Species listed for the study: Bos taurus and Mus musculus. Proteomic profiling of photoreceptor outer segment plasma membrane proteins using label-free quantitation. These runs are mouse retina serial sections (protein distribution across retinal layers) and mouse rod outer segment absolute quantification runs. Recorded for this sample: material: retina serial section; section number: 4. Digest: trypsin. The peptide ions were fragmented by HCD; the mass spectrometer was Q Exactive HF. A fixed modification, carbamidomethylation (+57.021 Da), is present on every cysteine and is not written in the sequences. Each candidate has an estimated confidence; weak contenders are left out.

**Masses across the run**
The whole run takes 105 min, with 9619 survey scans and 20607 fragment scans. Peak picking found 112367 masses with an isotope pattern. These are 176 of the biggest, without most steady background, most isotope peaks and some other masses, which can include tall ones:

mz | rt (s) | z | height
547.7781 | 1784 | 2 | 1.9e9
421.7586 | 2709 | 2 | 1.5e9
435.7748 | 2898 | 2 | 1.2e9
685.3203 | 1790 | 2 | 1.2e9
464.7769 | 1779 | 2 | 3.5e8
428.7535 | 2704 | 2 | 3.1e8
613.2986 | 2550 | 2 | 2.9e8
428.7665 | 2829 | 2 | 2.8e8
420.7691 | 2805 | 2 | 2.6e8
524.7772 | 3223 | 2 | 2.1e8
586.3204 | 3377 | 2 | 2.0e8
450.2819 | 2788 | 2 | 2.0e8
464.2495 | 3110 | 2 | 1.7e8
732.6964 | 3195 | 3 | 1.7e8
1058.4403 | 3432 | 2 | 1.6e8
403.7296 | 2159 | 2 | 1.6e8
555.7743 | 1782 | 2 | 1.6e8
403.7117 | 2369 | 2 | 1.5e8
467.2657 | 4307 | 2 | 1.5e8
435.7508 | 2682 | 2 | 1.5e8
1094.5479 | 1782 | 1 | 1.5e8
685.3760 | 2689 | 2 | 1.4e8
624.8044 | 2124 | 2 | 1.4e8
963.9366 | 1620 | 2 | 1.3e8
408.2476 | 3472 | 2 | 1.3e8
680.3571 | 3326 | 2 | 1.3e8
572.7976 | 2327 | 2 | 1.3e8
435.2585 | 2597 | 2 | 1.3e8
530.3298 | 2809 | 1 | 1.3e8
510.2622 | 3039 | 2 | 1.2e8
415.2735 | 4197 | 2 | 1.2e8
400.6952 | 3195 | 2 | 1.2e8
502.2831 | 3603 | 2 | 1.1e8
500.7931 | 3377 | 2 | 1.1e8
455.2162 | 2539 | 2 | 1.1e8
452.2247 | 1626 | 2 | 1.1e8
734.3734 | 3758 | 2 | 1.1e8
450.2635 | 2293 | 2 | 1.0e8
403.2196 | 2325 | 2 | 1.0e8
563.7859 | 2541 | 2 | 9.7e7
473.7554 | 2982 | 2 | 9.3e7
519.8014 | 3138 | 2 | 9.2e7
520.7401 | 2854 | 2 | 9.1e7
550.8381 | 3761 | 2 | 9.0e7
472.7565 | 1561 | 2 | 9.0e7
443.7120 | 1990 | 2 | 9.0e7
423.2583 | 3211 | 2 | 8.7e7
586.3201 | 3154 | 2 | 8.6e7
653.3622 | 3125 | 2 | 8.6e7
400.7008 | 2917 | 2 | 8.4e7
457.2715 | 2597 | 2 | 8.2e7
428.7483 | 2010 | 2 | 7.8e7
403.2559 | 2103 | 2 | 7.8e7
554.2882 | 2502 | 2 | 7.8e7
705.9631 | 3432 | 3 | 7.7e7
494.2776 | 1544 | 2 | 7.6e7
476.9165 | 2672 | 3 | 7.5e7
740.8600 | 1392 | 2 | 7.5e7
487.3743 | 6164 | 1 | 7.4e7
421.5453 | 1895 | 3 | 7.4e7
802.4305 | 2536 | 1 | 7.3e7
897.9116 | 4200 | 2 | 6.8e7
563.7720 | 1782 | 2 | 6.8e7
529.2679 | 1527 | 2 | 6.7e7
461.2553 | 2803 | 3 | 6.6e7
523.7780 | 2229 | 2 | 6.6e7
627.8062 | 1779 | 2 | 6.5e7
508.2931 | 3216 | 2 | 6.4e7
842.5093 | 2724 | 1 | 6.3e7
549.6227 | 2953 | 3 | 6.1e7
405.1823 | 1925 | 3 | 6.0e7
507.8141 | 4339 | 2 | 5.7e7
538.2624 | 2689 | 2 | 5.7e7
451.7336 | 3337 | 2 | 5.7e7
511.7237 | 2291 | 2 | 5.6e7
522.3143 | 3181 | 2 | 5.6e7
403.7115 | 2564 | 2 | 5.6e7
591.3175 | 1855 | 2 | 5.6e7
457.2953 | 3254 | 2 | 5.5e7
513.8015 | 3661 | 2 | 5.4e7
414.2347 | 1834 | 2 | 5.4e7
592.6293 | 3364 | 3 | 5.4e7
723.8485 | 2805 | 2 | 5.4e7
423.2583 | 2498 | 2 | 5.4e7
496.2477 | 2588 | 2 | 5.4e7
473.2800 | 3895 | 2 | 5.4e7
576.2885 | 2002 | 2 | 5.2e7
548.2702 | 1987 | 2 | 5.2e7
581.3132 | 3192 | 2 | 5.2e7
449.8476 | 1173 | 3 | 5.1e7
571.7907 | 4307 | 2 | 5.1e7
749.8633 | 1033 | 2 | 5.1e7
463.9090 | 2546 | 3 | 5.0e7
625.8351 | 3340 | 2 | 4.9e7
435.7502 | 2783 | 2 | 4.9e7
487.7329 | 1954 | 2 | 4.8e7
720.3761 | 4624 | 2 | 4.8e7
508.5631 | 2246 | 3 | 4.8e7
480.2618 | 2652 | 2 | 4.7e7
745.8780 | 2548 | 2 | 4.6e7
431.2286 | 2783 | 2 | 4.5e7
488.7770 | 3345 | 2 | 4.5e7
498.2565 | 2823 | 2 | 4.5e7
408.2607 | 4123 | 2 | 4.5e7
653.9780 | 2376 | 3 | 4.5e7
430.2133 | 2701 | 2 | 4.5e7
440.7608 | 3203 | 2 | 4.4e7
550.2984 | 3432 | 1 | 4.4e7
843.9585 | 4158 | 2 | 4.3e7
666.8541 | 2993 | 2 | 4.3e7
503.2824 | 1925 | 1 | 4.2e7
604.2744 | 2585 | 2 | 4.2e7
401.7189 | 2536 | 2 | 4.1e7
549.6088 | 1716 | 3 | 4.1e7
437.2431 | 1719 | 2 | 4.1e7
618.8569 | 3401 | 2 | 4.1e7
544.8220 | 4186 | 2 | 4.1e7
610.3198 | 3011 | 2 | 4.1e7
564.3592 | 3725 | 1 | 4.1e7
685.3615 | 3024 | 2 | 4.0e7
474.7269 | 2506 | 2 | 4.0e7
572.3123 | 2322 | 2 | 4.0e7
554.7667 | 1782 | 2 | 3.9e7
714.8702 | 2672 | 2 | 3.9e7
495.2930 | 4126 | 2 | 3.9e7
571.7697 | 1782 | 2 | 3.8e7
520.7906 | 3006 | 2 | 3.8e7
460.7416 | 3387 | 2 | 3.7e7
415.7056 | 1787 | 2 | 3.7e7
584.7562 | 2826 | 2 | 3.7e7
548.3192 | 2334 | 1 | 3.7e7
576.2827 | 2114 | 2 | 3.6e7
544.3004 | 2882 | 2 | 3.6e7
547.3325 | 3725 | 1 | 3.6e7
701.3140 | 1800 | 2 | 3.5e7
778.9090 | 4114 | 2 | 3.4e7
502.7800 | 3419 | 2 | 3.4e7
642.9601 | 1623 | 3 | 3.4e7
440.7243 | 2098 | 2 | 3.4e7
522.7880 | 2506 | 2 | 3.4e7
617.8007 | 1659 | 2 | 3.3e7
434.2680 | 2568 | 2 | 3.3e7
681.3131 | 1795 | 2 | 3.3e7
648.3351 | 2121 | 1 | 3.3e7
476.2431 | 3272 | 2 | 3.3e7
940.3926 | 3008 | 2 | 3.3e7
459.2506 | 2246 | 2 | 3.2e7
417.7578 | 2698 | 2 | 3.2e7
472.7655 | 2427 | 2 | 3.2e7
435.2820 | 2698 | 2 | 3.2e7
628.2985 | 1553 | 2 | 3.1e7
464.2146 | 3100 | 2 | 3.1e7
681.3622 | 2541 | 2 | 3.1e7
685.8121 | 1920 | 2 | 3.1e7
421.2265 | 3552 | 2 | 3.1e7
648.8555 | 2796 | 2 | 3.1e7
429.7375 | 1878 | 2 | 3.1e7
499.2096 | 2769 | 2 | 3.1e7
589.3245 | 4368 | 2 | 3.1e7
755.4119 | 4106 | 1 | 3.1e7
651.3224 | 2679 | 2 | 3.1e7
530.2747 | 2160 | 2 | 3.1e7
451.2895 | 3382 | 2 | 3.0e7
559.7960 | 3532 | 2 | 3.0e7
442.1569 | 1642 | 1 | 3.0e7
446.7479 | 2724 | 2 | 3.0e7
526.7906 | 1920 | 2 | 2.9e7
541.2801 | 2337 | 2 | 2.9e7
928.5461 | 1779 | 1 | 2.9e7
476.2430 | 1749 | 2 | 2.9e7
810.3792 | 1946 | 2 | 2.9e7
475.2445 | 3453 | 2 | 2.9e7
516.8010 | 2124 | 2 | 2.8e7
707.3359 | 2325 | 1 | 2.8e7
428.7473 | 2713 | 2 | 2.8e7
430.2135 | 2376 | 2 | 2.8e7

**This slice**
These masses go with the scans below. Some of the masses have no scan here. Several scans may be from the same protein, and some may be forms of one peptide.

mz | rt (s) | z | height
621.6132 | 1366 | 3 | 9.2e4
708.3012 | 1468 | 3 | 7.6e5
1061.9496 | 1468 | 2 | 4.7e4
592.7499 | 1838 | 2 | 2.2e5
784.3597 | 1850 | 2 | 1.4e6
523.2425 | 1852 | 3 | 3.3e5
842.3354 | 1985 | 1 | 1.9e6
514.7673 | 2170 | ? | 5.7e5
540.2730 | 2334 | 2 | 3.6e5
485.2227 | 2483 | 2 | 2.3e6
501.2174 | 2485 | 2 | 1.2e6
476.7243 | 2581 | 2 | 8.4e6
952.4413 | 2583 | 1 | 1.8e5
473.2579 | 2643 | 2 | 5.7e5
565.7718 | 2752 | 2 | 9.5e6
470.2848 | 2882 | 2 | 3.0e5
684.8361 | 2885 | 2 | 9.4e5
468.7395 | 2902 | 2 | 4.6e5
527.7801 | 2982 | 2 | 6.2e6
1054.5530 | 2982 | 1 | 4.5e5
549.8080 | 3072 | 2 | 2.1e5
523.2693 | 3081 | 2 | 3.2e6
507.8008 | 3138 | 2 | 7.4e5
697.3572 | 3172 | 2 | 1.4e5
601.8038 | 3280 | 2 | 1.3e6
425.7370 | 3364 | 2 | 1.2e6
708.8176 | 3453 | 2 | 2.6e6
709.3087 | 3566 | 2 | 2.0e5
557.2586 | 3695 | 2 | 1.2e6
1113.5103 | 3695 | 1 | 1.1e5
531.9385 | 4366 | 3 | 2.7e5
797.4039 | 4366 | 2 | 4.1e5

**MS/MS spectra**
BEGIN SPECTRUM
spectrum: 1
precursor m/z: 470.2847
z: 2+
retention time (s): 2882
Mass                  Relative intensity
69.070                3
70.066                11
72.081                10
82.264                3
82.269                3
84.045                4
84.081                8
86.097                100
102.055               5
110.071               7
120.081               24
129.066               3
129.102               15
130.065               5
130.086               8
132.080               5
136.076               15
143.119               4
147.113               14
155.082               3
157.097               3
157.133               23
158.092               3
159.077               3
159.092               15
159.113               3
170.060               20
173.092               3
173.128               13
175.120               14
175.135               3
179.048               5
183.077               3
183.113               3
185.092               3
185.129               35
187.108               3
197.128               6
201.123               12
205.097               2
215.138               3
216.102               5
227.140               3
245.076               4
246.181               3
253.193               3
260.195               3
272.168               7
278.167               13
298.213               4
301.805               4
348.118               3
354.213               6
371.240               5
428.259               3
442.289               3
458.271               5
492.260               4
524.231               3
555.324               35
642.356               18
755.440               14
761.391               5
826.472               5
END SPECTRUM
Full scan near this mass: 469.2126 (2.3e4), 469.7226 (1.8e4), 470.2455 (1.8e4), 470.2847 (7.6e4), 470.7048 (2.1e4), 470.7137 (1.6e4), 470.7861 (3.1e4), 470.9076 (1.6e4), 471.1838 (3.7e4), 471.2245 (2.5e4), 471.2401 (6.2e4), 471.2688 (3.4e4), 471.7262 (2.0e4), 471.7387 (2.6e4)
Labelled peaks: imm(P) = 70.066 | imm(V) = 72.081 | imm(L/I) = 86.097 | internal-SP-CO = 157.097 | a2 = 157.133 | y1-NH3 = 158.092 | internal-LS-CO = 173.128 | y1 = 175.120 | internal-LS-H2O = 183.113 | internal-SP = 185.092 | b2 = 185.129 | internal-PV = 197.128 | internal-LS = 201.123 | y5(2+) = 278.167 | b3 = 298.213 | y3-NH3 = 354.213 | y3 = 371.240 | y4 = 458.271 | y5 = 555.324 | y6 = 642.356 | y7 = 755.440 | y8 = 826.472
Top hit: IALSPSPVR [99%]
From: SH3-containing GRB2-like protein 3-interacting protein 1 (Sgip1, Q8VD37)

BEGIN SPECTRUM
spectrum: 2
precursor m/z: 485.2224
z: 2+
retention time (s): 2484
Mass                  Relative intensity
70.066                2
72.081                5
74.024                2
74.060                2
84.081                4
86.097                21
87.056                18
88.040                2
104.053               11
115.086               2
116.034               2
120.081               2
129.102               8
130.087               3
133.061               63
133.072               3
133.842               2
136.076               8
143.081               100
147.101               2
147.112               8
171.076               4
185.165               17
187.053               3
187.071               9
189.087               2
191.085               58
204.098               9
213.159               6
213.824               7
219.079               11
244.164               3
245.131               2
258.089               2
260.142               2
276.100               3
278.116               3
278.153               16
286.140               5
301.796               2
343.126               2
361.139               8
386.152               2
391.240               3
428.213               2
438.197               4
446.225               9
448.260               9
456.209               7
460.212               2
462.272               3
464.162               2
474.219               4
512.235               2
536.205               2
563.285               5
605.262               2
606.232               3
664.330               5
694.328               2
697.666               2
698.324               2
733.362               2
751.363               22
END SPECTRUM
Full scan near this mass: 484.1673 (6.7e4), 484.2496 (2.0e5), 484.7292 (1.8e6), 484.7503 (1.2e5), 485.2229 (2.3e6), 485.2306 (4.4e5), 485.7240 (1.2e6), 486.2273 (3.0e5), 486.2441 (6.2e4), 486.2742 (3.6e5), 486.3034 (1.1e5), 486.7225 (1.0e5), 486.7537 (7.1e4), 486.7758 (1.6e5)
Labelled peaks: imm(T) = 74.060 | imm(K-NH3) = 84.081 | imm(L/I) = 86.097 | imm(D) = 88.040 | imm(M) = 104.053 | y1-H2O = 129.102 | y1-NH3 = 130.087 | y1 = 147.112 | a2 = 191.085 | b2 = 219.079 | y2-H2O = 260.142 | a3 = 278.116 | y2 = 278.153 | internal-DGL = 286.140 | y3 = 391.240 | y4 = 448.260 | y5 = 563.285 | y6 = 664.330 | y7-H2O = 733.362 | y7 = 751.363
Top hit: SMSTDGLMK [99%]
From: Citrate synthase, mitochondrial (Cs, Q9CZU6)

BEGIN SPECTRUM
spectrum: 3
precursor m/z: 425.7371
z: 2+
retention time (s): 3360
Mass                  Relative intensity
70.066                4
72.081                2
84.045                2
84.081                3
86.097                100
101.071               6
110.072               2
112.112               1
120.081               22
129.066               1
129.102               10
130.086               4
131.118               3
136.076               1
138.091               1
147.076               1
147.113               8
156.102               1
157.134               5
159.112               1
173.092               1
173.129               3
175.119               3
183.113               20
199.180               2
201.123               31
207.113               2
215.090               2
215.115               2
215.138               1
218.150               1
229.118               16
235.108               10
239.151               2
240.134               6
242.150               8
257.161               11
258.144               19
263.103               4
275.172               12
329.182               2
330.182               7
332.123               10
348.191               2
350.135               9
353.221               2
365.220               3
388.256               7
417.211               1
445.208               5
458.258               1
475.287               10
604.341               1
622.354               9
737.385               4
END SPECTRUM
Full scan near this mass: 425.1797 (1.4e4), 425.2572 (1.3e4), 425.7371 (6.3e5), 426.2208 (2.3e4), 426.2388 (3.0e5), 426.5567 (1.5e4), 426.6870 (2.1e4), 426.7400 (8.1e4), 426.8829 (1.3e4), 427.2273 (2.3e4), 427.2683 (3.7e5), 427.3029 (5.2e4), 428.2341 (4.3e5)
Labelled peaks: imm(Q-NH3) = 84.045 | imm(K-NH3) = 84.081 | imm(L/I) = 86.097 | imm(Q) = 101.071 | imm(F) = 120.081 | y1-H2O = 129.102 | y1-NH3 = 130.086 | y1 = 147.113 | a2 = 201.123 | internal-FS-CO = 207.113 | b2 = 229.118 | internal-FS = 235.108 | internal-LQ = 242.150 | y2-H2O = 257.161 | y2-NH3 = 258.144 | internal-DF = 263.103 | y2 = 275.172 | internal-SLQ = 329.182 | internal-DFS-H2O = 332.123 | a3 = 348.191 | internal-DFS = 350.135 | y3 = 388.256 | b4-H2O = 445.208 | y4-NH3 = 458.258 | y4 = 475.287 | y5-H2O = 604.341 | y5 = 622.354 | y6 = 737.385
Top hit: LDFSLQK [99%]
From: T-complex protein 1 subunit alpha (Tcp1, P11983) (or a close relative)

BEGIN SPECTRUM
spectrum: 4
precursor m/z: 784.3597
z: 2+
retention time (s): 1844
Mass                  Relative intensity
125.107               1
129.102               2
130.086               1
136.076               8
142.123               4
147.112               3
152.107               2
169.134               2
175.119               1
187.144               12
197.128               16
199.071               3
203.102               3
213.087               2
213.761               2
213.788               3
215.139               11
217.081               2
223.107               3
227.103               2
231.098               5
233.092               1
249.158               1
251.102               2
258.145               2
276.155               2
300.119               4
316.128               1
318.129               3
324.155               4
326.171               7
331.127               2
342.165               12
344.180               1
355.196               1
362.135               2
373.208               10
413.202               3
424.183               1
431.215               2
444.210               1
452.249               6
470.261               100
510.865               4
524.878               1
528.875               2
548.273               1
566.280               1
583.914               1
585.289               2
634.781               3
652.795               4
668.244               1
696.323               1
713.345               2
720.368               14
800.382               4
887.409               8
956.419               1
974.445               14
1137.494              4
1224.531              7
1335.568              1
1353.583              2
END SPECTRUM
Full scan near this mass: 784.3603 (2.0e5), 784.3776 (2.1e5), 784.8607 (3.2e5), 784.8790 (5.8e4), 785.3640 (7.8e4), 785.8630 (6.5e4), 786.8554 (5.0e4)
Labelled peaks: y1-H2O = 129.102 | y1-NH3 = 130.086 | imm(Y) = 136.076 | y1 = 147.112 | a2 = 187.144 | b2-H2O = 197.128 | internal-ES-H2O = 199.071 | internal-TE-CO = 203.102 | internal-DP = 213.087 | b2 = 215.139 | internal-ES = 217.081 | internal-SY-CO = 223.107 | internal-PE = 227.103 | internal-TE = 231.098 | internal-SY-H2O = 233.092 | internal-SY = 251.102 | y2-H2O = 258.145 | y2 = 276.155 | internal-TES-H2O = 300.119 | internal-TES = 318.129 | internal-PPE = 324.155 | b3-H2O = 326.171 | internal-SQD = 331.127 | b3 = 344.180 | y3-H2O = 355.196 | y3 = 373.208 | b4-H2O = 413.202 | b4 = 431.215 | y8(2+) = 444.210 | y4-H2O = 452.249 | y4 = 470.261 | y5 = 585.289 | y6-NH3 = 696.323 | y6 = 713.345 | y7 = 800.382 | y8 = 887.409 | y9-H2O = 956.419 | y9 = 974.445 | y10 = 1137.494 | y11 = 1224.531 | y12-H2O = 1335.568 | y12 = 1353.583
Top hit: LTESYSSSQDPPEK [99%]
From: Ubiquitin-like modifier-activating enzyme 1 (Uba1, Q02053) (or a close relative)

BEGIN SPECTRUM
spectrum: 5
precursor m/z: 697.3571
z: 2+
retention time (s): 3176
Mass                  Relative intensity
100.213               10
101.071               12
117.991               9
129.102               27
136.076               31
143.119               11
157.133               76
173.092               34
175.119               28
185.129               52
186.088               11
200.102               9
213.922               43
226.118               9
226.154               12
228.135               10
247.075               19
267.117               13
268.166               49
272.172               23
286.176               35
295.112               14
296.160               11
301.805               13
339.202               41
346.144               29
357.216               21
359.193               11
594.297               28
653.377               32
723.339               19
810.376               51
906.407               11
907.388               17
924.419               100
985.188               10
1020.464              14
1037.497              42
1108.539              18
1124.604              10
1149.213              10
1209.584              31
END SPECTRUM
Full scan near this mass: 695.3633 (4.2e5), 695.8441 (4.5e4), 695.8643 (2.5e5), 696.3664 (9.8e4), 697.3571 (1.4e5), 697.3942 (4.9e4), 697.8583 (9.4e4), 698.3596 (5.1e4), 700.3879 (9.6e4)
Labelled peaks: a2 = 157.133 | internal-TA = 173.092 | y1 = 175.119 | b2 = 185.129 | internal-LN = 228.135 | b3-H2O = 268.166 | b3 = 286.176 | b4-H2O = 339.202 | b4 = 357.216 | y5 = 594.297 | y6 = 723.339 | y7 = 810.376 | y8-H2O = 906.407 | y8-NH3 = 907.388 | y8 = 924.419 | y9-NH3 = 1020.464 | y9 = 1037.497 | y10 = 1108.539 | y11 = 1209.584
Top hit: AITALNSESNFAR [99%]
From: Citrate synthase, mitochondrial (Cs, Q9CZU6)

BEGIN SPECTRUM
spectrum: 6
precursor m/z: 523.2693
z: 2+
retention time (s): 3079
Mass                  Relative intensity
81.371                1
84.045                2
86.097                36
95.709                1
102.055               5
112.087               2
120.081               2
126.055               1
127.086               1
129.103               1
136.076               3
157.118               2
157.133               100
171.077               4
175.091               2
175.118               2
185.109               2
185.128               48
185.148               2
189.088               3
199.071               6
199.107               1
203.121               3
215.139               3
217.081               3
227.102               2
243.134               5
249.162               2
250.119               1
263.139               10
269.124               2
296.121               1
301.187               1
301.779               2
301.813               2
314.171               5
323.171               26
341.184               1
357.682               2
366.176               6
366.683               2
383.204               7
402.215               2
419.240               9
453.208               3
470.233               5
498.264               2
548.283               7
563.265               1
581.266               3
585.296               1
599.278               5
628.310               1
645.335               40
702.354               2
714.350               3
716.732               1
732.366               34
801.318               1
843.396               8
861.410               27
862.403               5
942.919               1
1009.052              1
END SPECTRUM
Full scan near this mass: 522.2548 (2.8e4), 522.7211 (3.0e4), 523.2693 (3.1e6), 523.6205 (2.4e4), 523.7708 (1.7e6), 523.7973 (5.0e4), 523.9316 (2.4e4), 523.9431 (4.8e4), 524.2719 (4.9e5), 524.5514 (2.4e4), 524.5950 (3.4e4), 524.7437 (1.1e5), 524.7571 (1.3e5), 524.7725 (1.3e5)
Labelled peaks: imm(E-H2O) = 84.045 | imm(L/I) = 86.097 | imm(E) = 102.055 | imm(R-NH3) = 112.087 | imm(F) = 120.081 | a2 = 157.133 | b2 = 185.128 | internal-ES-CO = 189.088 | internal-ES-H2O = 199.071 | internal-PE-CO = 199.107 | internal-LE-CO = 215.139 | internal-ES = 217.081 | internal-PE = 227.102 | internal-LE = 243.134 | y2 = 263.139 | b3 = 314.171 | y5(2+) = 323.171 | y6-H2O(2+) = 357.682 | internal-PER = 383.204 | y3-NH3 = 402.215 | y3 = 419.240 | internal-SPER = 470.233 | y4 = 548.283 | y5-NH3 = 628.310 | y5 = 645.335 | y6 = 732.366 | y7-H2O = 843.396 | y7 = 861.410
Top hit: ALESPERPF [99%]
From: Phosphoglycerate kinase 1 (Pgk1, P09411)

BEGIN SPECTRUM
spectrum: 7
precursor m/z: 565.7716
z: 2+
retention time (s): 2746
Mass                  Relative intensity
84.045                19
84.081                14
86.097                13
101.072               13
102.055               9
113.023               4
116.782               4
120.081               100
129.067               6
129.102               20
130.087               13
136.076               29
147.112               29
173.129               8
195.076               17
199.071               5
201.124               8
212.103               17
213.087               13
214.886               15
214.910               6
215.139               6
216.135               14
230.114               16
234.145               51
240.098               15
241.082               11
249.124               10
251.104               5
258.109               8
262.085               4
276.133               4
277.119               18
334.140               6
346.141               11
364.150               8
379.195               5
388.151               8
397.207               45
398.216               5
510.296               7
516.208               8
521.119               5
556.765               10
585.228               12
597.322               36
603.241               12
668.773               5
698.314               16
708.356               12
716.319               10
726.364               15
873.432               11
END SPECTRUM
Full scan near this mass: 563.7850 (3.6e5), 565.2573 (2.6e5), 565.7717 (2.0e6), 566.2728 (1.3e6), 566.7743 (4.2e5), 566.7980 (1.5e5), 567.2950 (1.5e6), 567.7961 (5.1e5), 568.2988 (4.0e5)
Labelled peaks: imm(E-H2O) = 84.045 | imm(K-NH3) = 84.081 | imm(L/I) = 86.097 | a1 = 101.072 | imm(E) = 102.055 | imm(F) = 120.081 | y1-H2O = 129.102 | y1-NH3 = 130.087 | imm(Y) = 136.076 | y1 = 147.112 | internal-SI-CO = 173.129 | internal-SI = 201.124 | y2-H2O = 216.135 | a2 = 230.114 | y2 = 234.145 | b2-H2O = 240.098 | b2-NH3 = 241.082 | internal-EF-CO = 249.124 | internal-YS = 251.104 | b2 = 258.109 | internal-EF = 277.119 | internal-FES-H2O = 346.141 | internal-FES = 364.150 | y3-H2O = 379.195 | b3-NH3 = 388.151 | y3 = 397.207 | y4 = 510.296 | b4-H2O = 516.208 | parent-H2O(2+) = 556.765 | y5 = 597.322 | b5-H2O = 603.241 | y6-H2O = 708.356 | b6-H2O = 716.319 | y6 = 726.364 | y7 = 873.432
Top hit: QEFESIYSK [99%]
From: Recoverin (Rcvrn, P34057)

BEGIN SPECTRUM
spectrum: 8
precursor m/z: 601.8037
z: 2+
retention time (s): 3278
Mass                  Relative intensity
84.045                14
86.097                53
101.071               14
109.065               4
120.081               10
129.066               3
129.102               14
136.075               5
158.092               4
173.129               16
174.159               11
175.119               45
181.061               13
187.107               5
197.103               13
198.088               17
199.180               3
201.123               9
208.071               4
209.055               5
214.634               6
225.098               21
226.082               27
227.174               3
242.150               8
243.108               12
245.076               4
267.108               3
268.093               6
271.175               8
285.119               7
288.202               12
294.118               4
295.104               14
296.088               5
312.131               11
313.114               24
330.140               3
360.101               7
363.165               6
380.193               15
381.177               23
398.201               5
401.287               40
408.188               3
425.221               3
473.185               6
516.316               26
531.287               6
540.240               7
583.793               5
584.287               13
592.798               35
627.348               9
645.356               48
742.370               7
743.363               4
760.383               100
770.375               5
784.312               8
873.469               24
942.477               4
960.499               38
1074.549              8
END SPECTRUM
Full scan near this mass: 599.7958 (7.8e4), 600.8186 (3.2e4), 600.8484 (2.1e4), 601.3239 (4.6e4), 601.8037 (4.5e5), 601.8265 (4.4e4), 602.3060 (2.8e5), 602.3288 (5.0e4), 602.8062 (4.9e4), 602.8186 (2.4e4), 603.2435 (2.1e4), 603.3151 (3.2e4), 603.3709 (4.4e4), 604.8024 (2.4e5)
Labelled peaks: imm(E-H2O) = 84.045 | imm(L/I) = 86.097 | a1 = 101.071 | y1-NH3 = 158.092 | internal-SL-CO = 173.129 | y1 = 175.119 | internal-LI-CO = 199.180 | internal-SL = 201.123 | b2-H2O = 225.098 | b2-NH3 = 226.082 | internal-LI = 227.174 | b2 = 243.108 | internal-DE = 245.076 | y2-NH3 = 271.175 | y2 = 288.202 | b3-H2O = 312.131 | b3-NH3 = 313.114 | b3 = 330.140 | internal-DED = 360.101 | y3 = 401.287 | internal-LDED = 473.185 | y4 = 516.316 | b5-H2O = 540.240 | parent-H2O(2+) = 592.798 | y5-H2O = 627.348 | y5 = 645.356 | y6-H2O = 742.370 | y6-NH3 = 743.363 | y6 = 760.383 | b7-H2O = 784.312 | y7 = 873.469 | y8 = 960.499 | y9 = 1074.549
Top hit: QNSLDEDLIR [99%]
From: Ubiquitin-like modifier-activating enzyme 1 (Uba1, Q02053)

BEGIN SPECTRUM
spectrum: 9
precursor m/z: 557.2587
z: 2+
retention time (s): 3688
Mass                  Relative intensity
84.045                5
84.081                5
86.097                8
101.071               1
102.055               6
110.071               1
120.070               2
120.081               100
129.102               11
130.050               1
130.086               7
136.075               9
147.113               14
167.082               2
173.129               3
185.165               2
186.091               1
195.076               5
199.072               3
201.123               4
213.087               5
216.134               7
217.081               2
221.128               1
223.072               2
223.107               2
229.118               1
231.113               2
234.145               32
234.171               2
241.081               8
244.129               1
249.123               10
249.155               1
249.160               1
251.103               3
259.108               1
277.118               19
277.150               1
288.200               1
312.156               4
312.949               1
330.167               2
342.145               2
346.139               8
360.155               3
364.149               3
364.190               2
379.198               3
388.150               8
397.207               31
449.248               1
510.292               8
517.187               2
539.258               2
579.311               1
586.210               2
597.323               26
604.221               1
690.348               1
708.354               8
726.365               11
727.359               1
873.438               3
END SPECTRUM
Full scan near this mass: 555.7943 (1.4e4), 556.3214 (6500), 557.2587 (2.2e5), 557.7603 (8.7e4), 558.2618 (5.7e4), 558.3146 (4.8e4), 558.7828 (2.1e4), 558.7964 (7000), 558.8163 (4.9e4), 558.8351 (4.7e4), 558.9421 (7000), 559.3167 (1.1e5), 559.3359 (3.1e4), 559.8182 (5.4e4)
Against scan 7, the neutral mass is about 17.03 Da lighter. Shared peaks include that scan's y1, y2, y3, y4, y5, y6 and y7. Shifted by that mass: that scan's b2 to 241.081.
Labelled peaks: a1 = 84.045 | imm(K-NH3) = 84.081 | imm(L/I) = 86.097 | imm(Q) = 101.071 | imm(E) = 102.055 | imm(F) = 120.081 | y1-H2O = 129.102 | y1-NH3 = 130.086 | imm(Y) = 136.075 | y1 = 147.113 | internal-SI-CO = 173.129 | internal-ES-H2O = 199.072 | internal-SI = 201.123 | a2 = 213.087 | y2-H2O = 216.134 | internal-ES = 217.081 | b2-H2O = 223.072 | internal-YS-CO = 223.107 | y2 = 234.145 | b2 = 241.081 | internal-EF-CO = 249.123 | internal-YS = 251.103 | internal-EF-H2O = 259.108 | internal-EF = 277.118 | internal-ESI-H2O = 312.156 | internal-ESI = 330.167 | internal-FES-H2O = 346.139 | a3 = 360.155 | internal-FES = 364.149 | y3-H2O = 379.198 | b3 = 388.150 | y3 = 397.207 | y4 = 510.292 | b4 = 517.187 | y5-H2O = 579.311 | b5-H2O = 586.210 | y5 = 597.323 | b5 = 604.221 | y6-H2O = 708.354 | y6 = 726.365 | y7 = 873.438
Top hit: [Gln->pyro-Glu]-QEFESIYSK [99%]
From: Recoverin (Rcvrn, P34057)

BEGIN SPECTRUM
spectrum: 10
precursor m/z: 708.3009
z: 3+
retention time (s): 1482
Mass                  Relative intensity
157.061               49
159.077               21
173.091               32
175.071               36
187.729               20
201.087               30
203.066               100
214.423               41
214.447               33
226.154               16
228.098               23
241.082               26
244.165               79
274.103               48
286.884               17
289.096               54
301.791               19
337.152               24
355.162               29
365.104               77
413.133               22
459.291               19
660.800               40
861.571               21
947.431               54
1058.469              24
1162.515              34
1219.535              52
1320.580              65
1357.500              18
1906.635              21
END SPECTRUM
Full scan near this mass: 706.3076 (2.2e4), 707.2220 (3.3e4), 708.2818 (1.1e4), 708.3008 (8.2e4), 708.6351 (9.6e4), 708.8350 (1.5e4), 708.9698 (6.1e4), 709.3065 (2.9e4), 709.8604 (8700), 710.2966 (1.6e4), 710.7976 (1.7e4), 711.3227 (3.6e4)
Labelled peaks: internal-TG = 159.077 | internal-AE-CO = 173.091 | a2 = 175.071 | internal-AE = 201.087 | b2 = 203.066 | y2-H2O = 226.154 | y2 = 244.165 | b3 = 274.103 | y4 = 459.291 | y12(2+) = 660.800 | y8 = 947.431 | y9-NH3 = 1058.469 | y10 = 1162.515 | y11 = 1219.535 | y12 = 1320.580
Top hit: SDAEEDGVTGSQDEEDSKPK [90%]
From: Calnexin (Canx, P35564)

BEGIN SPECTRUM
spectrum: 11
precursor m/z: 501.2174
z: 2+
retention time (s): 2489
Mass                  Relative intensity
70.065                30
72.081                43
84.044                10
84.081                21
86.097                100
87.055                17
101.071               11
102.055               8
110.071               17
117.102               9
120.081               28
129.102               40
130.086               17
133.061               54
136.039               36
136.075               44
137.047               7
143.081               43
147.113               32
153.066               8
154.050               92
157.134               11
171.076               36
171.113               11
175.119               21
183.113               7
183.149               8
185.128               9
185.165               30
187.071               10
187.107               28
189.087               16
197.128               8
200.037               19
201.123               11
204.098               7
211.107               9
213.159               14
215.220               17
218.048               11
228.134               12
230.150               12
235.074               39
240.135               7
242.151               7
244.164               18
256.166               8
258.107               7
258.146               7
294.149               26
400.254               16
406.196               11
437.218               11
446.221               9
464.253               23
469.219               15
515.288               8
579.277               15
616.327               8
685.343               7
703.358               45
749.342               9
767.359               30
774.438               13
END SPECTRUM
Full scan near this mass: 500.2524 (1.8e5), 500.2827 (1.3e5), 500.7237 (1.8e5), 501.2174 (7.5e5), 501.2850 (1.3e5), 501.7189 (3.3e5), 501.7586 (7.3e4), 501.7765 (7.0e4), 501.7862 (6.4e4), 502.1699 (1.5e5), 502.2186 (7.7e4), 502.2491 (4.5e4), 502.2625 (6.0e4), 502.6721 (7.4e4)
Labelled peaks: imm(K-NH3) = 84.081 | imm(L/I) = 86.097 | y1-H2O = 129.102 | y1-NH3 = 130.086 | y1 = 147.113 | b2-CH4SO = 171.076 | y2-CH4SO = 230.150 | b2 = 235.074 | b3-CH4SO = 258.107 | y2 = 294.149 | y4-CH4SO = 400.254 | y4 = 464.253 | parent-CH4SO(2+) = 469.219 | y5 = 579.277 | y6-CH4SO = 616.327 | y7-CH4SO = 703.358 | y7-H2O = 749.342 | y7 = 767.359
Top hit: SM[Oxidation]STDGLM[Oxidation]K [99%]
From: Citrate synthase, mitochondrial (Cs, Q9CZU6)

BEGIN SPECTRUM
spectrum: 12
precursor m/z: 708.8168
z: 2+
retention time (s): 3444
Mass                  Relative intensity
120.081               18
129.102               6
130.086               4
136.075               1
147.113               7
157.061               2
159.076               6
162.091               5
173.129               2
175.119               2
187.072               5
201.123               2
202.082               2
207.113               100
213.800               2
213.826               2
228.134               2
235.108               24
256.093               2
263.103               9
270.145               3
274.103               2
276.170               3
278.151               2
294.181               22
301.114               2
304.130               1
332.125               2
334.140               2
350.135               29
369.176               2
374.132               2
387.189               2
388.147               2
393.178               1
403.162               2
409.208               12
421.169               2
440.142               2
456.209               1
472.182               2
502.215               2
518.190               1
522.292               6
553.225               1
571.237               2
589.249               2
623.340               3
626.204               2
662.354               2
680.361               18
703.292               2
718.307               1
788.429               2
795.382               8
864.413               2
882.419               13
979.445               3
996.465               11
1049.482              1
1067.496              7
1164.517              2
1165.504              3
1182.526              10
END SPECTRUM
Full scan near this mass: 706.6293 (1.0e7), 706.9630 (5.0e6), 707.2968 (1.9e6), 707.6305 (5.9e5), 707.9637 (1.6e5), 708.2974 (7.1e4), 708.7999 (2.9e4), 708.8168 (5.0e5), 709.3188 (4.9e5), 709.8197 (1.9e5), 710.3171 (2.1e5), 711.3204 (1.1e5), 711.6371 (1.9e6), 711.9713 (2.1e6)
Labelled peaks: imm(F) = 120.081 | y1-H2O = 129.102 | y1-NH3 = 130.086 | y1 = 147.113 | internal-GT = 159.076 | internal-DA = 187.072 | internal-NS = 202.082 | a2 = 207.113 | b2 = 235.108 | internal-DGT-H2O = 256.093 | internal-FD = 263.103 | internal-DGT = 274.103 | y2-H2O = 276.170 | y2 = 294.181 | internal-DAN = 301.114 | b3-H2O = 332.125 | internal-FDA = 334.140 | b3 = 350.135 | internal-NSDG = 374.132 | internal-DGTL = 387.189 | internal-DANS = 388.147 | a4 = 393.178 | b4-H2O = 403.162 | y3 = 409.208 | b4 = 421.169 | b5-NH3 = 518.190 | y4 = 522.292 | y5 = 623.340 | y6-H2O = 662.354 | y6 = 680.361 | y7 = 795.382 | y8-H2O = 864.413 | y8 = 882.419 | y9-NH3 = 979.445 | y9 = 996.465 | y10-H2O = 1049.482 | y10 = 1067.496 | y11-H2O = 1164.517 | y11-NH3 = 1165.504 | y11 = 1182.526
Top hit: SFDANSDGTLDFK [99%]
From: Recoverin (Rcvrn, P34057)

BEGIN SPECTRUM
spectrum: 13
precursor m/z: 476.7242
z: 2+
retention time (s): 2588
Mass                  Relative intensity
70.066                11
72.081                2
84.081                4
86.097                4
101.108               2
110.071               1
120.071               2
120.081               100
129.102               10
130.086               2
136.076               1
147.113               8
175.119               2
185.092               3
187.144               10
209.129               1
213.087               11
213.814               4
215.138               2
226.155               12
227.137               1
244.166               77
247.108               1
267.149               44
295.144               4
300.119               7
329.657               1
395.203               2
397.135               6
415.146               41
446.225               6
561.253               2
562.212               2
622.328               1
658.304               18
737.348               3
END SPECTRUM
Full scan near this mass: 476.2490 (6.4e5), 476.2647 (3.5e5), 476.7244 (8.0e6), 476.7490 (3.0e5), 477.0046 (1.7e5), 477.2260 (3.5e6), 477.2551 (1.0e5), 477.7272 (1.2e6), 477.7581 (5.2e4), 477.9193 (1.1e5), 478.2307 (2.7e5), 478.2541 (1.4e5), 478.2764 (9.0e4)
Labelled peaks: imm(P) = 70.066 | imm(K-NH3) = 84.081 | imm(K) = 101.108 | imm(F) = 120.081 | y1-H2O = 129.102 | y1-NH3 = 130.086 | y1 = 147.113 | internal-PD-CO = 185.092 | internal-PD = 213.087 | y2-H2O = 226.155 | y2-NH3 = 227.137 | y2 = 244.166 | a2 = 267.149 | b2 = 295.144 | internal-PDS = 300.119 | y6(2+) = 329.657 | internal-PDSD = 415.146 | y4 = 446.225 | y5 = 561.253 | y6 = 658.304
Top hit: FFPDSDPK [99%]
From: Recoverin (Rcvrn, P34057)

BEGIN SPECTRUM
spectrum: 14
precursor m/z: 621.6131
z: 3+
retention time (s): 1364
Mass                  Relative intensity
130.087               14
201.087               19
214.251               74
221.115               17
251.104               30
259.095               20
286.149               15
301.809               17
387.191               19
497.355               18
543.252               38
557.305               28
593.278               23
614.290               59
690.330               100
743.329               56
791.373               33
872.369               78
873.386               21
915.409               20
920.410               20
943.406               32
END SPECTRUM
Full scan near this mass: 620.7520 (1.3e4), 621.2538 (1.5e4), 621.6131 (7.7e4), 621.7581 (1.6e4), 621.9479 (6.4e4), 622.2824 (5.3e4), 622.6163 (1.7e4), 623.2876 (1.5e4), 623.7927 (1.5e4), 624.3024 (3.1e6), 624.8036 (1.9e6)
Labelled peaks: y1-NH3 = 130.087 | internal-EA = 201.087 | b2 = 286.149 | y3-H2O = 387.191 | b4 = 543.252 | y5 = 593.278 | b5 = 614.290 | y6 = 690.330 | b6 = 743.329 | y7 = 791.373 | b7 = 872.369 | a8 = 915.409 | y8 = 920.410 | b8 = 943.406
Top hit: REQEAEEAETPSTEEK [99%]
From: m7GpppX diphosphatase (Dcps, Q9DAR7)

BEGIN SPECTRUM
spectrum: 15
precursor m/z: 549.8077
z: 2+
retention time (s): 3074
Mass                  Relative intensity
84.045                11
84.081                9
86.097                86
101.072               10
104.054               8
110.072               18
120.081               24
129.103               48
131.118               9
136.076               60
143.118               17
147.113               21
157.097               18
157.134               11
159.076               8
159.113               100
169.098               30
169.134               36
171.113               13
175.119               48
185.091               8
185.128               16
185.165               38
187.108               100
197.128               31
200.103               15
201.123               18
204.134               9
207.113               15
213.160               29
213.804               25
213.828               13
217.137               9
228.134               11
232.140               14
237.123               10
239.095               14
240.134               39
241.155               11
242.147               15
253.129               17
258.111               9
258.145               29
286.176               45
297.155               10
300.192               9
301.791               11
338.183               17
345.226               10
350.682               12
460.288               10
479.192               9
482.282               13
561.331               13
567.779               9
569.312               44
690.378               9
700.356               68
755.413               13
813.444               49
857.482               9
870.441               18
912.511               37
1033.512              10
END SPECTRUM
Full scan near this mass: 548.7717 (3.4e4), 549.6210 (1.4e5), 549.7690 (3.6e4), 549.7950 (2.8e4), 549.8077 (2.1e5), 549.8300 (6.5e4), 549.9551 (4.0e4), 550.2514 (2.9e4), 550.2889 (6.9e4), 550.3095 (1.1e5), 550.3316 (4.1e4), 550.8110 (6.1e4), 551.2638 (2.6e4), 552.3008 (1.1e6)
Labelled peaks: imm(L/I) = 86.097 | imm(M) = 104.054 | imm(H) = 110.072 | internal-LG-CO = 143.118 | a2 = 159.113 | b2-H2O = 169.098 | internal-LG = 171.113 | y1 = 175.119 | internal-VL-CO = 185.165 | b2 = 187.108 | internal-VL = 213.160 | y2 = 232.140 | b3 = 286.176 | internal-SHL = 338.183 | y3 = 345.226 | y6(2+) = 350.682 | y4 = 482.282 | y5 = 569.312 | y6 = 700.356 | y7 = 813.444 | y8 = 912.511
Top hit: SVVLMSHLGR [99%]
From: Phosphoglycerate kinase 1 (Pgk1, P09411) (or a close relative)

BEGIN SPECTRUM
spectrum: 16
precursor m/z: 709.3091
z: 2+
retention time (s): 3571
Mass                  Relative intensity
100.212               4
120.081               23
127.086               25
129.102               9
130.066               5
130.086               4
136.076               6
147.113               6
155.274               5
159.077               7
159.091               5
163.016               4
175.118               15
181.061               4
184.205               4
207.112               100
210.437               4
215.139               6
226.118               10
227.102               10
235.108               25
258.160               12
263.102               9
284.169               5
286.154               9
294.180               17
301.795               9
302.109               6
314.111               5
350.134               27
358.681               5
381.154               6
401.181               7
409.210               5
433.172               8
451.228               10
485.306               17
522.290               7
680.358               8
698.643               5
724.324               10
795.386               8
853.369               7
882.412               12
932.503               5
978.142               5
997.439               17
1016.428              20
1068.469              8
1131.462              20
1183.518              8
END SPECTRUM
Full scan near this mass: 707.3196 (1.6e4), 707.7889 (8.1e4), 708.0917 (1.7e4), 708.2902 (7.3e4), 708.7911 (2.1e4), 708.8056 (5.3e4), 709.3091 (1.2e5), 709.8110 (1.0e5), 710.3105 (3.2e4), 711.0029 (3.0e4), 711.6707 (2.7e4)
Against scan 12, the neutral mass is about 0.98 Da heavier. The peaks in common include scan 12's b3, y1, y2, y3, y4, y6, y7 and y8. Moved by the same mass: that scan's y9 to 997.439, y10 to 1068.469, y11 to 1183.518.
Labelled peaks: imm(F) = 120.081 | y1-H2O = 129.102 | y1-NH3 = 130.086 | y1 = 147.113 | internal-GT = 159.077 | a2 = 207.112 | internal-TL = 215.139 | b2 = 235.108 | internal-FD = 263.102 | y2 = 294.180 | b3 = 350.134 | y3 = 409.210 | y4 = 522.290 | y6 = 680.358 | y7 = 795.386 | y8 = 882.412 | y9 = 997.439 | y10 = 1068.469 | y11 = 1183.518
Top hit: SFDAN[Deamidated]SDGTLDFK [99%]
From: Recoverin (Rcvrn, P34057)

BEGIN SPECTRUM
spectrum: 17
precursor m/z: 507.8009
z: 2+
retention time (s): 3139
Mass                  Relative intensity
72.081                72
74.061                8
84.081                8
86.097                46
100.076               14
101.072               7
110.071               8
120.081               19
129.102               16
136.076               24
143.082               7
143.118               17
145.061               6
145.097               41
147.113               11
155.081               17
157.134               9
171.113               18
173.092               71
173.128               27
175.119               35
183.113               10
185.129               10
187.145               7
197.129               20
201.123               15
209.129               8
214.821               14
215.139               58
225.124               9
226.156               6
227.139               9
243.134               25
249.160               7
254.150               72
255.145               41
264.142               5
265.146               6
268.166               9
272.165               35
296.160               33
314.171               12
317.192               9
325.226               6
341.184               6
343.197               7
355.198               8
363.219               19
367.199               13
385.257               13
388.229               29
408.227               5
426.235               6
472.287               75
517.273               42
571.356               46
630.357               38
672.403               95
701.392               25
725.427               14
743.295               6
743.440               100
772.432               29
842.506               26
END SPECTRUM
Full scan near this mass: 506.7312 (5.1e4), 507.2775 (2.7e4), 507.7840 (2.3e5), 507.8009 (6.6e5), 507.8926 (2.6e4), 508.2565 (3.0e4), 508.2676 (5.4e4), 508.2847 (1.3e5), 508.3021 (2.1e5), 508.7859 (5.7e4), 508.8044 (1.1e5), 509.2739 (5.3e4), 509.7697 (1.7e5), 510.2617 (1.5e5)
Labelled peaks: imm(T) = 74.061 | imm(L/I) = 86.097 | a2 = 143.118 | internal-TA-CO = 145.097 | internal-TA-H2O = 155.081 | internal-AL-CO = 157.134 | b2 = 171.113 | internal-TA = 173.092 | internal-LS-CO = 173.128 | y1 = 175.119 | internal-LS-H2O = 183.113 | internal-AL = 185.129 | internal-LT-CO = 187.145 | internal-LT-H2O = 197.129 | internal-LS = 201.123 | internal-LT = 215.139 | b3-H2O = 254.150 | y2-NH3 = 255.145 | b3 = 272.165 | b4 = 343.197 | y7-H2O(2+) = 363.219 | y3 = 385.257 | y4 = 472.287 | y6 = 672.403 | b8-H2O = 725.427
Top hit: GLTALSSLPR [99%]
From: Cadherin related family member 2 (CDHR2, A0ABI0NJ88, Bos taurus)
Likely interfering peptide: ELAALEAAAR, 2+, precursor 507.78. Ions: b2 = 243.134 | b3 = 314.171 | y3 = 317.192 | y4 = 388.229 | y5 = 517.273 | y6 = 630.357 | y7 = 701.392 | y8 = 772.432

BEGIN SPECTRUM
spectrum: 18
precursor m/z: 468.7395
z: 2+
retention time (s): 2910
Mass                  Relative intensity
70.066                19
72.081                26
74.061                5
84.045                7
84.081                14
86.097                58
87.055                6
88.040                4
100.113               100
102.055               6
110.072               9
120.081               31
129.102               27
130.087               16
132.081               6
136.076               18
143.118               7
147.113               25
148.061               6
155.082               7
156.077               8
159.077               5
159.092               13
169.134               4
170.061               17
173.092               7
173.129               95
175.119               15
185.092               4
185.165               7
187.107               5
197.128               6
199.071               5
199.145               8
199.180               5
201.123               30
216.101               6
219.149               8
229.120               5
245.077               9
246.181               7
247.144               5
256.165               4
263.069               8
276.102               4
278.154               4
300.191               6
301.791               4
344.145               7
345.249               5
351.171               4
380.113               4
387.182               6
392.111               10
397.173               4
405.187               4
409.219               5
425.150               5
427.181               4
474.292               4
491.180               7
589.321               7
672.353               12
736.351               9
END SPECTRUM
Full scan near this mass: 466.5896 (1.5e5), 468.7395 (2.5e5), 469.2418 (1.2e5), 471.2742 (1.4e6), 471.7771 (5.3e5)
Labelled peaks: imm(V) = 72.081 | imm(E-H2O) = 84.045 | imm(K-NH3) = 84.081 | imm(L/I) = 86.097 | imm(D) = 88.040 | imm(E) = 102.055 | y1-H2O = 129.102 | y1-NH3 = 130.087 | y1 = 147.113 | a2 = 173.129 | b2 = 201.123 | y2 = 246.181 | internal-DEV = 344.145 | y3 = 345.249 | internal-M[Oxidation]DE = 392.111 | y4 = 474.292 | internal-M[Oxidation]DEV = 491.180 | y5 = 589.321 | y6-CH4SO = 672.353 | y6 = 736.351
Top hit: SLM[Oxidation]DEVVK [99%]
From: Phosphoglycerate kinase 1 (Pgk1, P09411)

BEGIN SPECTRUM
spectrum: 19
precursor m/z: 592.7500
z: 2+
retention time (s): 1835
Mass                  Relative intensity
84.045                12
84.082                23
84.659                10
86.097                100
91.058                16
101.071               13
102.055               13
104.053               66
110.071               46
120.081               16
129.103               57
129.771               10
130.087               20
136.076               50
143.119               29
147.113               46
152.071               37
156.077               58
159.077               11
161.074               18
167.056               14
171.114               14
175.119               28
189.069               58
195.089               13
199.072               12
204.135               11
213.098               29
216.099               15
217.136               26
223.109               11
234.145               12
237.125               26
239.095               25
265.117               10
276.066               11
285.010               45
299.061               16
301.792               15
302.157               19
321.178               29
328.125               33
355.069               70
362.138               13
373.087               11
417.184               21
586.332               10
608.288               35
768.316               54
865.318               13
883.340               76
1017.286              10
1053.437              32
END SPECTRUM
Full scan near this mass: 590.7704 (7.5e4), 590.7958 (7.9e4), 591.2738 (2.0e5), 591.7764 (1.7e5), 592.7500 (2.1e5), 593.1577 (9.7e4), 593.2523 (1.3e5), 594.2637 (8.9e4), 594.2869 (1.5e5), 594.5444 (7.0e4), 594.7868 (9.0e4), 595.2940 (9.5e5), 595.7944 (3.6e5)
Labelled peaks: imm(E-H2O) = 84.045 | imm(K-NH3) = 84.082 | imm(L/I) = 86.097 | imm(E) = 102.055 | imm(M) = 104.053 | y1-H2O = 129.103 | y1-NH3 = 130.087 | internal-GL-CO = 143.119 | y1 = 147.113 | internal-GT = 159.077 | a2 = 161.074 | internal-GL = 171.114 | b2 = 189.069 | y2 = 234.145 | internal-DC = 276.066 | b3 = 302.157 | y3 = 321.178 | b4 = 417.184 | y6 = 608.288 | y7 = 768.316 | y8-H2O = 865.318 | y8 = 883.340 | y10 = 1053.437
Top hit: MGLDCGTESSK [99%]
From: Phosphoglycerate kinase 1 (Pgk1, P09411)

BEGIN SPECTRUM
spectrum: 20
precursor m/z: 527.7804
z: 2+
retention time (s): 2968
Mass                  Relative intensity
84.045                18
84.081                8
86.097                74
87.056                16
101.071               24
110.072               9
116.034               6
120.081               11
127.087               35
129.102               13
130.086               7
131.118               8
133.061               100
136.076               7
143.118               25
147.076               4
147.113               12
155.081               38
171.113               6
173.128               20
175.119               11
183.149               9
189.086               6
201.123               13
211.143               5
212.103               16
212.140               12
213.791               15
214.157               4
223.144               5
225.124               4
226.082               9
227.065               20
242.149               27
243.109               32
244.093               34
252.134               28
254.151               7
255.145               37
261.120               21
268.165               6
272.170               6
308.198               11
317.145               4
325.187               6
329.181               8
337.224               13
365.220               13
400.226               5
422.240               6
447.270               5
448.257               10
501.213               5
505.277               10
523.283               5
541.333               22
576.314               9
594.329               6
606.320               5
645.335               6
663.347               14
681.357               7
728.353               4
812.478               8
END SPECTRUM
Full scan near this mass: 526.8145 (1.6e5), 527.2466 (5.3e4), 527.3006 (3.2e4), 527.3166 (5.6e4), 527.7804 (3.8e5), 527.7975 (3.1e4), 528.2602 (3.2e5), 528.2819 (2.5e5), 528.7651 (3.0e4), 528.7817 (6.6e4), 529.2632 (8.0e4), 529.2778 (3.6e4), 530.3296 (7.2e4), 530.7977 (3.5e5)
Labelled peaks: imm(Q-NH3) = 84.045 | imm(L/I) = 86.097 | imm(N) = 87.056 | imm(Q) = 101.071 | y1-NH3 = 116.034 | a2 = 127.087 | y1 = 133.061 | internal-LG-CO = 143.118 | b2 = 155.081 | internal-LG = 171.113 | internal-SL-CO = 173.128 | internal-PL-CO = 183.149 | internal-SL = 201.123 | internal-PL = 211.143 | internal-LQ-CO = 214.157 | internal-LQ = 242.149 | y2-H2O = 243.109 | y2-NH3 = 244.093 | b3 = 252.134 | y2 = 261.120 | internal-PLG = 268.165 | internal-PPL = 308.198 | internal-GTAS = 317.145 | internal-SLQ = 329.181 | a4 = 337.224 | b4 = 365.220 | b5 = 422.240 | b6-H2O = 505.277 | b6 = 523.283 | b7-H2O = 576.314 | b7 = 594.329 | b8-H2O = 663.347 | b8 = 681.357
Top hit: GPPLGTASLQN [99%]
From: IMP dehydrogenase (Impdh1, F6XXH9)

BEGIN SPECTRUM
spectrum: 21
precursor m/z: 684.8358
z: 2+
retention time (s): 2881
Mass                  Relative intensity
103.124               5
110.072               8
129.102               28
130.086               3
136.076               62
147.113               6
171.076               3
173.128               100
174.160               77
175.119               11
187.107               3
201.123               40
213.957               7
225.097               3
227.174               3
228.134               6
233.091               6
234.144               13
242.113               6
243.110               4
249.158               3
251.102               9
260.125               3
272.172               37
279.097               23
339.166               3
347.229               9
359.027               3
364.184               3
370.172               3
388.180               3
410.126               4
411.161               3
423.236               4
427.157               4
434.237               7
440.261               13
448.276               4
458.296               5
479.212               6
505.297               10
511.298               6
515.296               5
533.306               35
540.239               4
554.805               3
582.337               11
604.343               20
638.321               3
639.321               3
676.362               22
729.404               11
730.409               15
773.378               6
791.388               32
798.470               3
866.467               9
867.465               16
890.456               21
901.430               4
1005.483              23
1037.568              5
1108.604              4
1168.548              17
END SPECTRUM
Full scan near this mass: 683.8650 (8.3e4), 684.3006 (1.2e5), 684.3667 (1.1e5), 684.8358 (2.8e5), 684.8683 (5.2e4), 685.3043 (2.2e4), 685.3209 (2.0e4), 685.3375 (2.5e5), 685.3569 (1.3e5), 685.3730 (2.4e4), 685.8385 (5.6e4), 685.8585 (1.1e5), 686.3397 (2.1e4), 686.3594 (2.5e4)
Labelled peaks: y1-H2O = 129.102 | y1-NH3 = 130.086 | imm(Y) = 136.076 | y1 = 147.113 | a2 = 173.128 | b2 = 201.123 | y2 = 234.144 | internal-YD-CO = 251.102 | internal-YD = 279.097 | y3 = 347.229 | b3 = 364.184 | y4 = 448.276 | b4 = 479.212 | y5 = 505.297 | y7 = 676.362 | y8-H2O = 773.378 | y8 = 791.388 | y9 = 890.456 | y10 = 1005.483 | y11 = 1168.548
Top hit: SLYDVDGNGTISK [99%]
From: Recoverin (Rcvrn, P34057)

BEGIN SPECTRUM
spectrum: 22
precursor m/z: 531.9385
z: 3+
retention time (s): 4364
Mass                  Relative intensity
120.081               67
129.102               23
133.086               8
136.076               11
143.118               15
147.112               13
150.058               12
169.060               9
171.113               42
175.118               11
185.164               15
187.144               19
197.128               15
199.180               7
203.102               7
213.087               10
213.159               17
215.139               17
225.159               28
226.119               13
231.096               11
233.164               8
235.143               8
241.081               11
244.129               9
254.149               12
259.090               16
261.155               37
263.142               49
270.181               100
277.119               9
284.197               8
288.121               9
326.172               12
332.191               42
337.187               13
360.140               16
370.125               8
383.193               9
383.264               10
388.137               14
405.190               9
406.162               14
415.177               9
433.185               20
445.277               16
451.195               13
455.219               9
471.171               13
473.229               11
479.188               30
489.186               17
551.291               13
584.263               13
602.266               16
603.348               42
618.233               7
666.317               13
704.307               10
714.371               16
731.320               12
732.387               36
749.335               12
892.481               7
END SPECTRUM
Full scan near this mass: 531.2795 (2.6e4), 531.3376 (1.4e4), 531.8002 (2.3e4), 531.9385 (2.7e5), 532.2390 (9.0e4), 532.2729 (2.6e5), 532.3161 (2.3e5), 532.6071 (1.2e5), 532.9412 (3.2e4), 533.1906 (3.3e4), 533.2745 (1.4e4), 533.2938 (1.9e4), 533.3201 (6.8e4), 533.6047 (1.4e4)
Labelled peaks: imm(F) = 120.081 | y1-H2O = 129.102 | y1 = 147.112 | a2 = 187.144 | b2-H2O = 197.128 | b2 = 215.139 | y2-NH3 = 244.129 | y2 = 261.155 | internal-EGT = 288.121 | b3-H2O = 326.172 | y3 = 332.191 | internal-TEE = 360.140 | internal-EEE-H2O = 370.125 | internal-EEE = 388.137 | internal-EEF = 406.162 | y4 = 445.277 | internal-TEEE = 489.186 | b5 = 602.266 | y6 = 603.348 | y7-H2O = 714.371 | b6-H2O = 731.320 | y7 = 732.387 | b6 = 749.335
Top hit: LTEEEFIEGTLANK [99%]
From: Recoverin (Rcvrn, P34057)

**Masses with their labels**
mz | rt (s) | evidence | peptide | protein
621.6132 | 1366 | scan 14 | REQEAEEAETPSTEEK | Dcps
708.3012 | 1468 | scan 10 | SDAEEDGVTGSQDEEDSKPK | Canx
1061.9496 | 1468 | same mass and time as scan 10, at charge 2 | SDAEEDGVTGSQDEEDSKPK | Canx
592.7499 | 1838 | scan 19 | MGLDCGTESSK | Pgk1
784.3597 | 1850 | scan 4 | LTESYSSSQDPPEK | Uba1 (or a close relative)
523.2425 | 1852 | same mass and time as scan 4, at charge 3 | LTESYSSSQDPPEK | Uba1 (or a close relative)
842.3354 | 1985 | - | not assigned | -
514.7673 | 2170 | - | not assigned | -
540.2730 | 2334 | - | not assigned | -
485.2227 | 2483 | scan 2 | SMSTDGLMK | Cs
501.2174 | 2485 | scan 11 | SM[Oxidation]STDGLM[Oxidation]K | Cs
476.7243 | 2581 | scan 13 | FFPDSDPK | Rcvrn
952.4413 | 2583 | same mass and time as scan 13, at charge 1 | FFPDSDPK | Rcvrn
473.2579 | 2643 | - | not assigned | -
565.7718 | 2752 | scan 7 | QEFESIYSK | Rcvrn
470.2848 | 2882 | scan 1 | IALSPSPVR | Sgip1
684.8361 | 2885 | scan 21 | SLYDVDGNGTISK | Rcvrn
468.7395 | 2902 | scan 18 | SLM[Oxidation]DEVVK | Pgk1
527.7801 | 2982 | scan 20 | GPPLGTASLQN | Impdh1
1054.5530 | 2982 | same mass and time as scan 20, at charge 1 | GPPLGTASLQN | Impdh1
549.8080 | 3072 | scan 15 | SVVLMSHLGR | Pgk1 (or a close relative)
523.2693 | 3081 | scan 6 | ALESPERPF | Pgk1
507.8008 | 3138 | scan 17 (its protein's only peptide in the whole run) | GLTALSSLPR | CDHR2 (rests on one peptide)
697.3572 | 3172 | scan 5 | AITALNSESNFAR | Cs
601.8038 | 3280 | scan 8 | QNSLDEDLIR | Uba1
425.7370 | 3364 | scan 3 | LDFSLQK | Tcp1 (or a close relative)
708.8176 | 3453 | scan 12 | SFDANSDGTLDFK | Rcvrn
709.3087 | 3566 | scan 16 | SFDAN[Deamidated]SDGTLDFK | Rcvrn
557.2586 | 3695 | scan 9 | [Gln->pyro-Glu]-QEFESIYSK | Rcvrn
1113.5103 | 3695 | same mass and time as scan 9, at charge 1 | [Gln->pyro-Glu]-QEFESIYSK | Rcvrn
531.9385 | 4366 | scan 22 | LTEEEFIEGTLANK | Rcvrn
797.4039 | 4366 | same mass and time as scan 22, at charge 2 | LTEEEFIEGTLANK | Rcvrn

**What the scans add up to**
- Scans 2, 5 and 11: 2 peptides of Citrate synthase, mitochondrial (Cs, Q9CZU6). These scans cover residues 171-183 and 451-459 of its 464 residues.
- Scans 4 and 8: 2 peptides of Ubiquitin-like modifier-activating enzyme 1 (Uba1, Q02053). These scans cover residues 375-384 and 614-627 of its 1058 residues. 1 of the peptides could also come from a close relative.
- Scans 6, 15, 18 and 19: 4 peptides of Phosphoglycerate kinase 1 (Pgk1, P09411). These scans cover residues 57-66, 200-208, 312-322 and 354-361 of its 417 residues. 1 of the peptides could also come from a close relative.
- Scans 7, 9, 12, 13, 16, 21 and 22: 5 peptides of Recoverin (Rcvrn, P34057). These scans cover residues 47-63, 72-84, 107-119 and 167-180 of its 202 residues.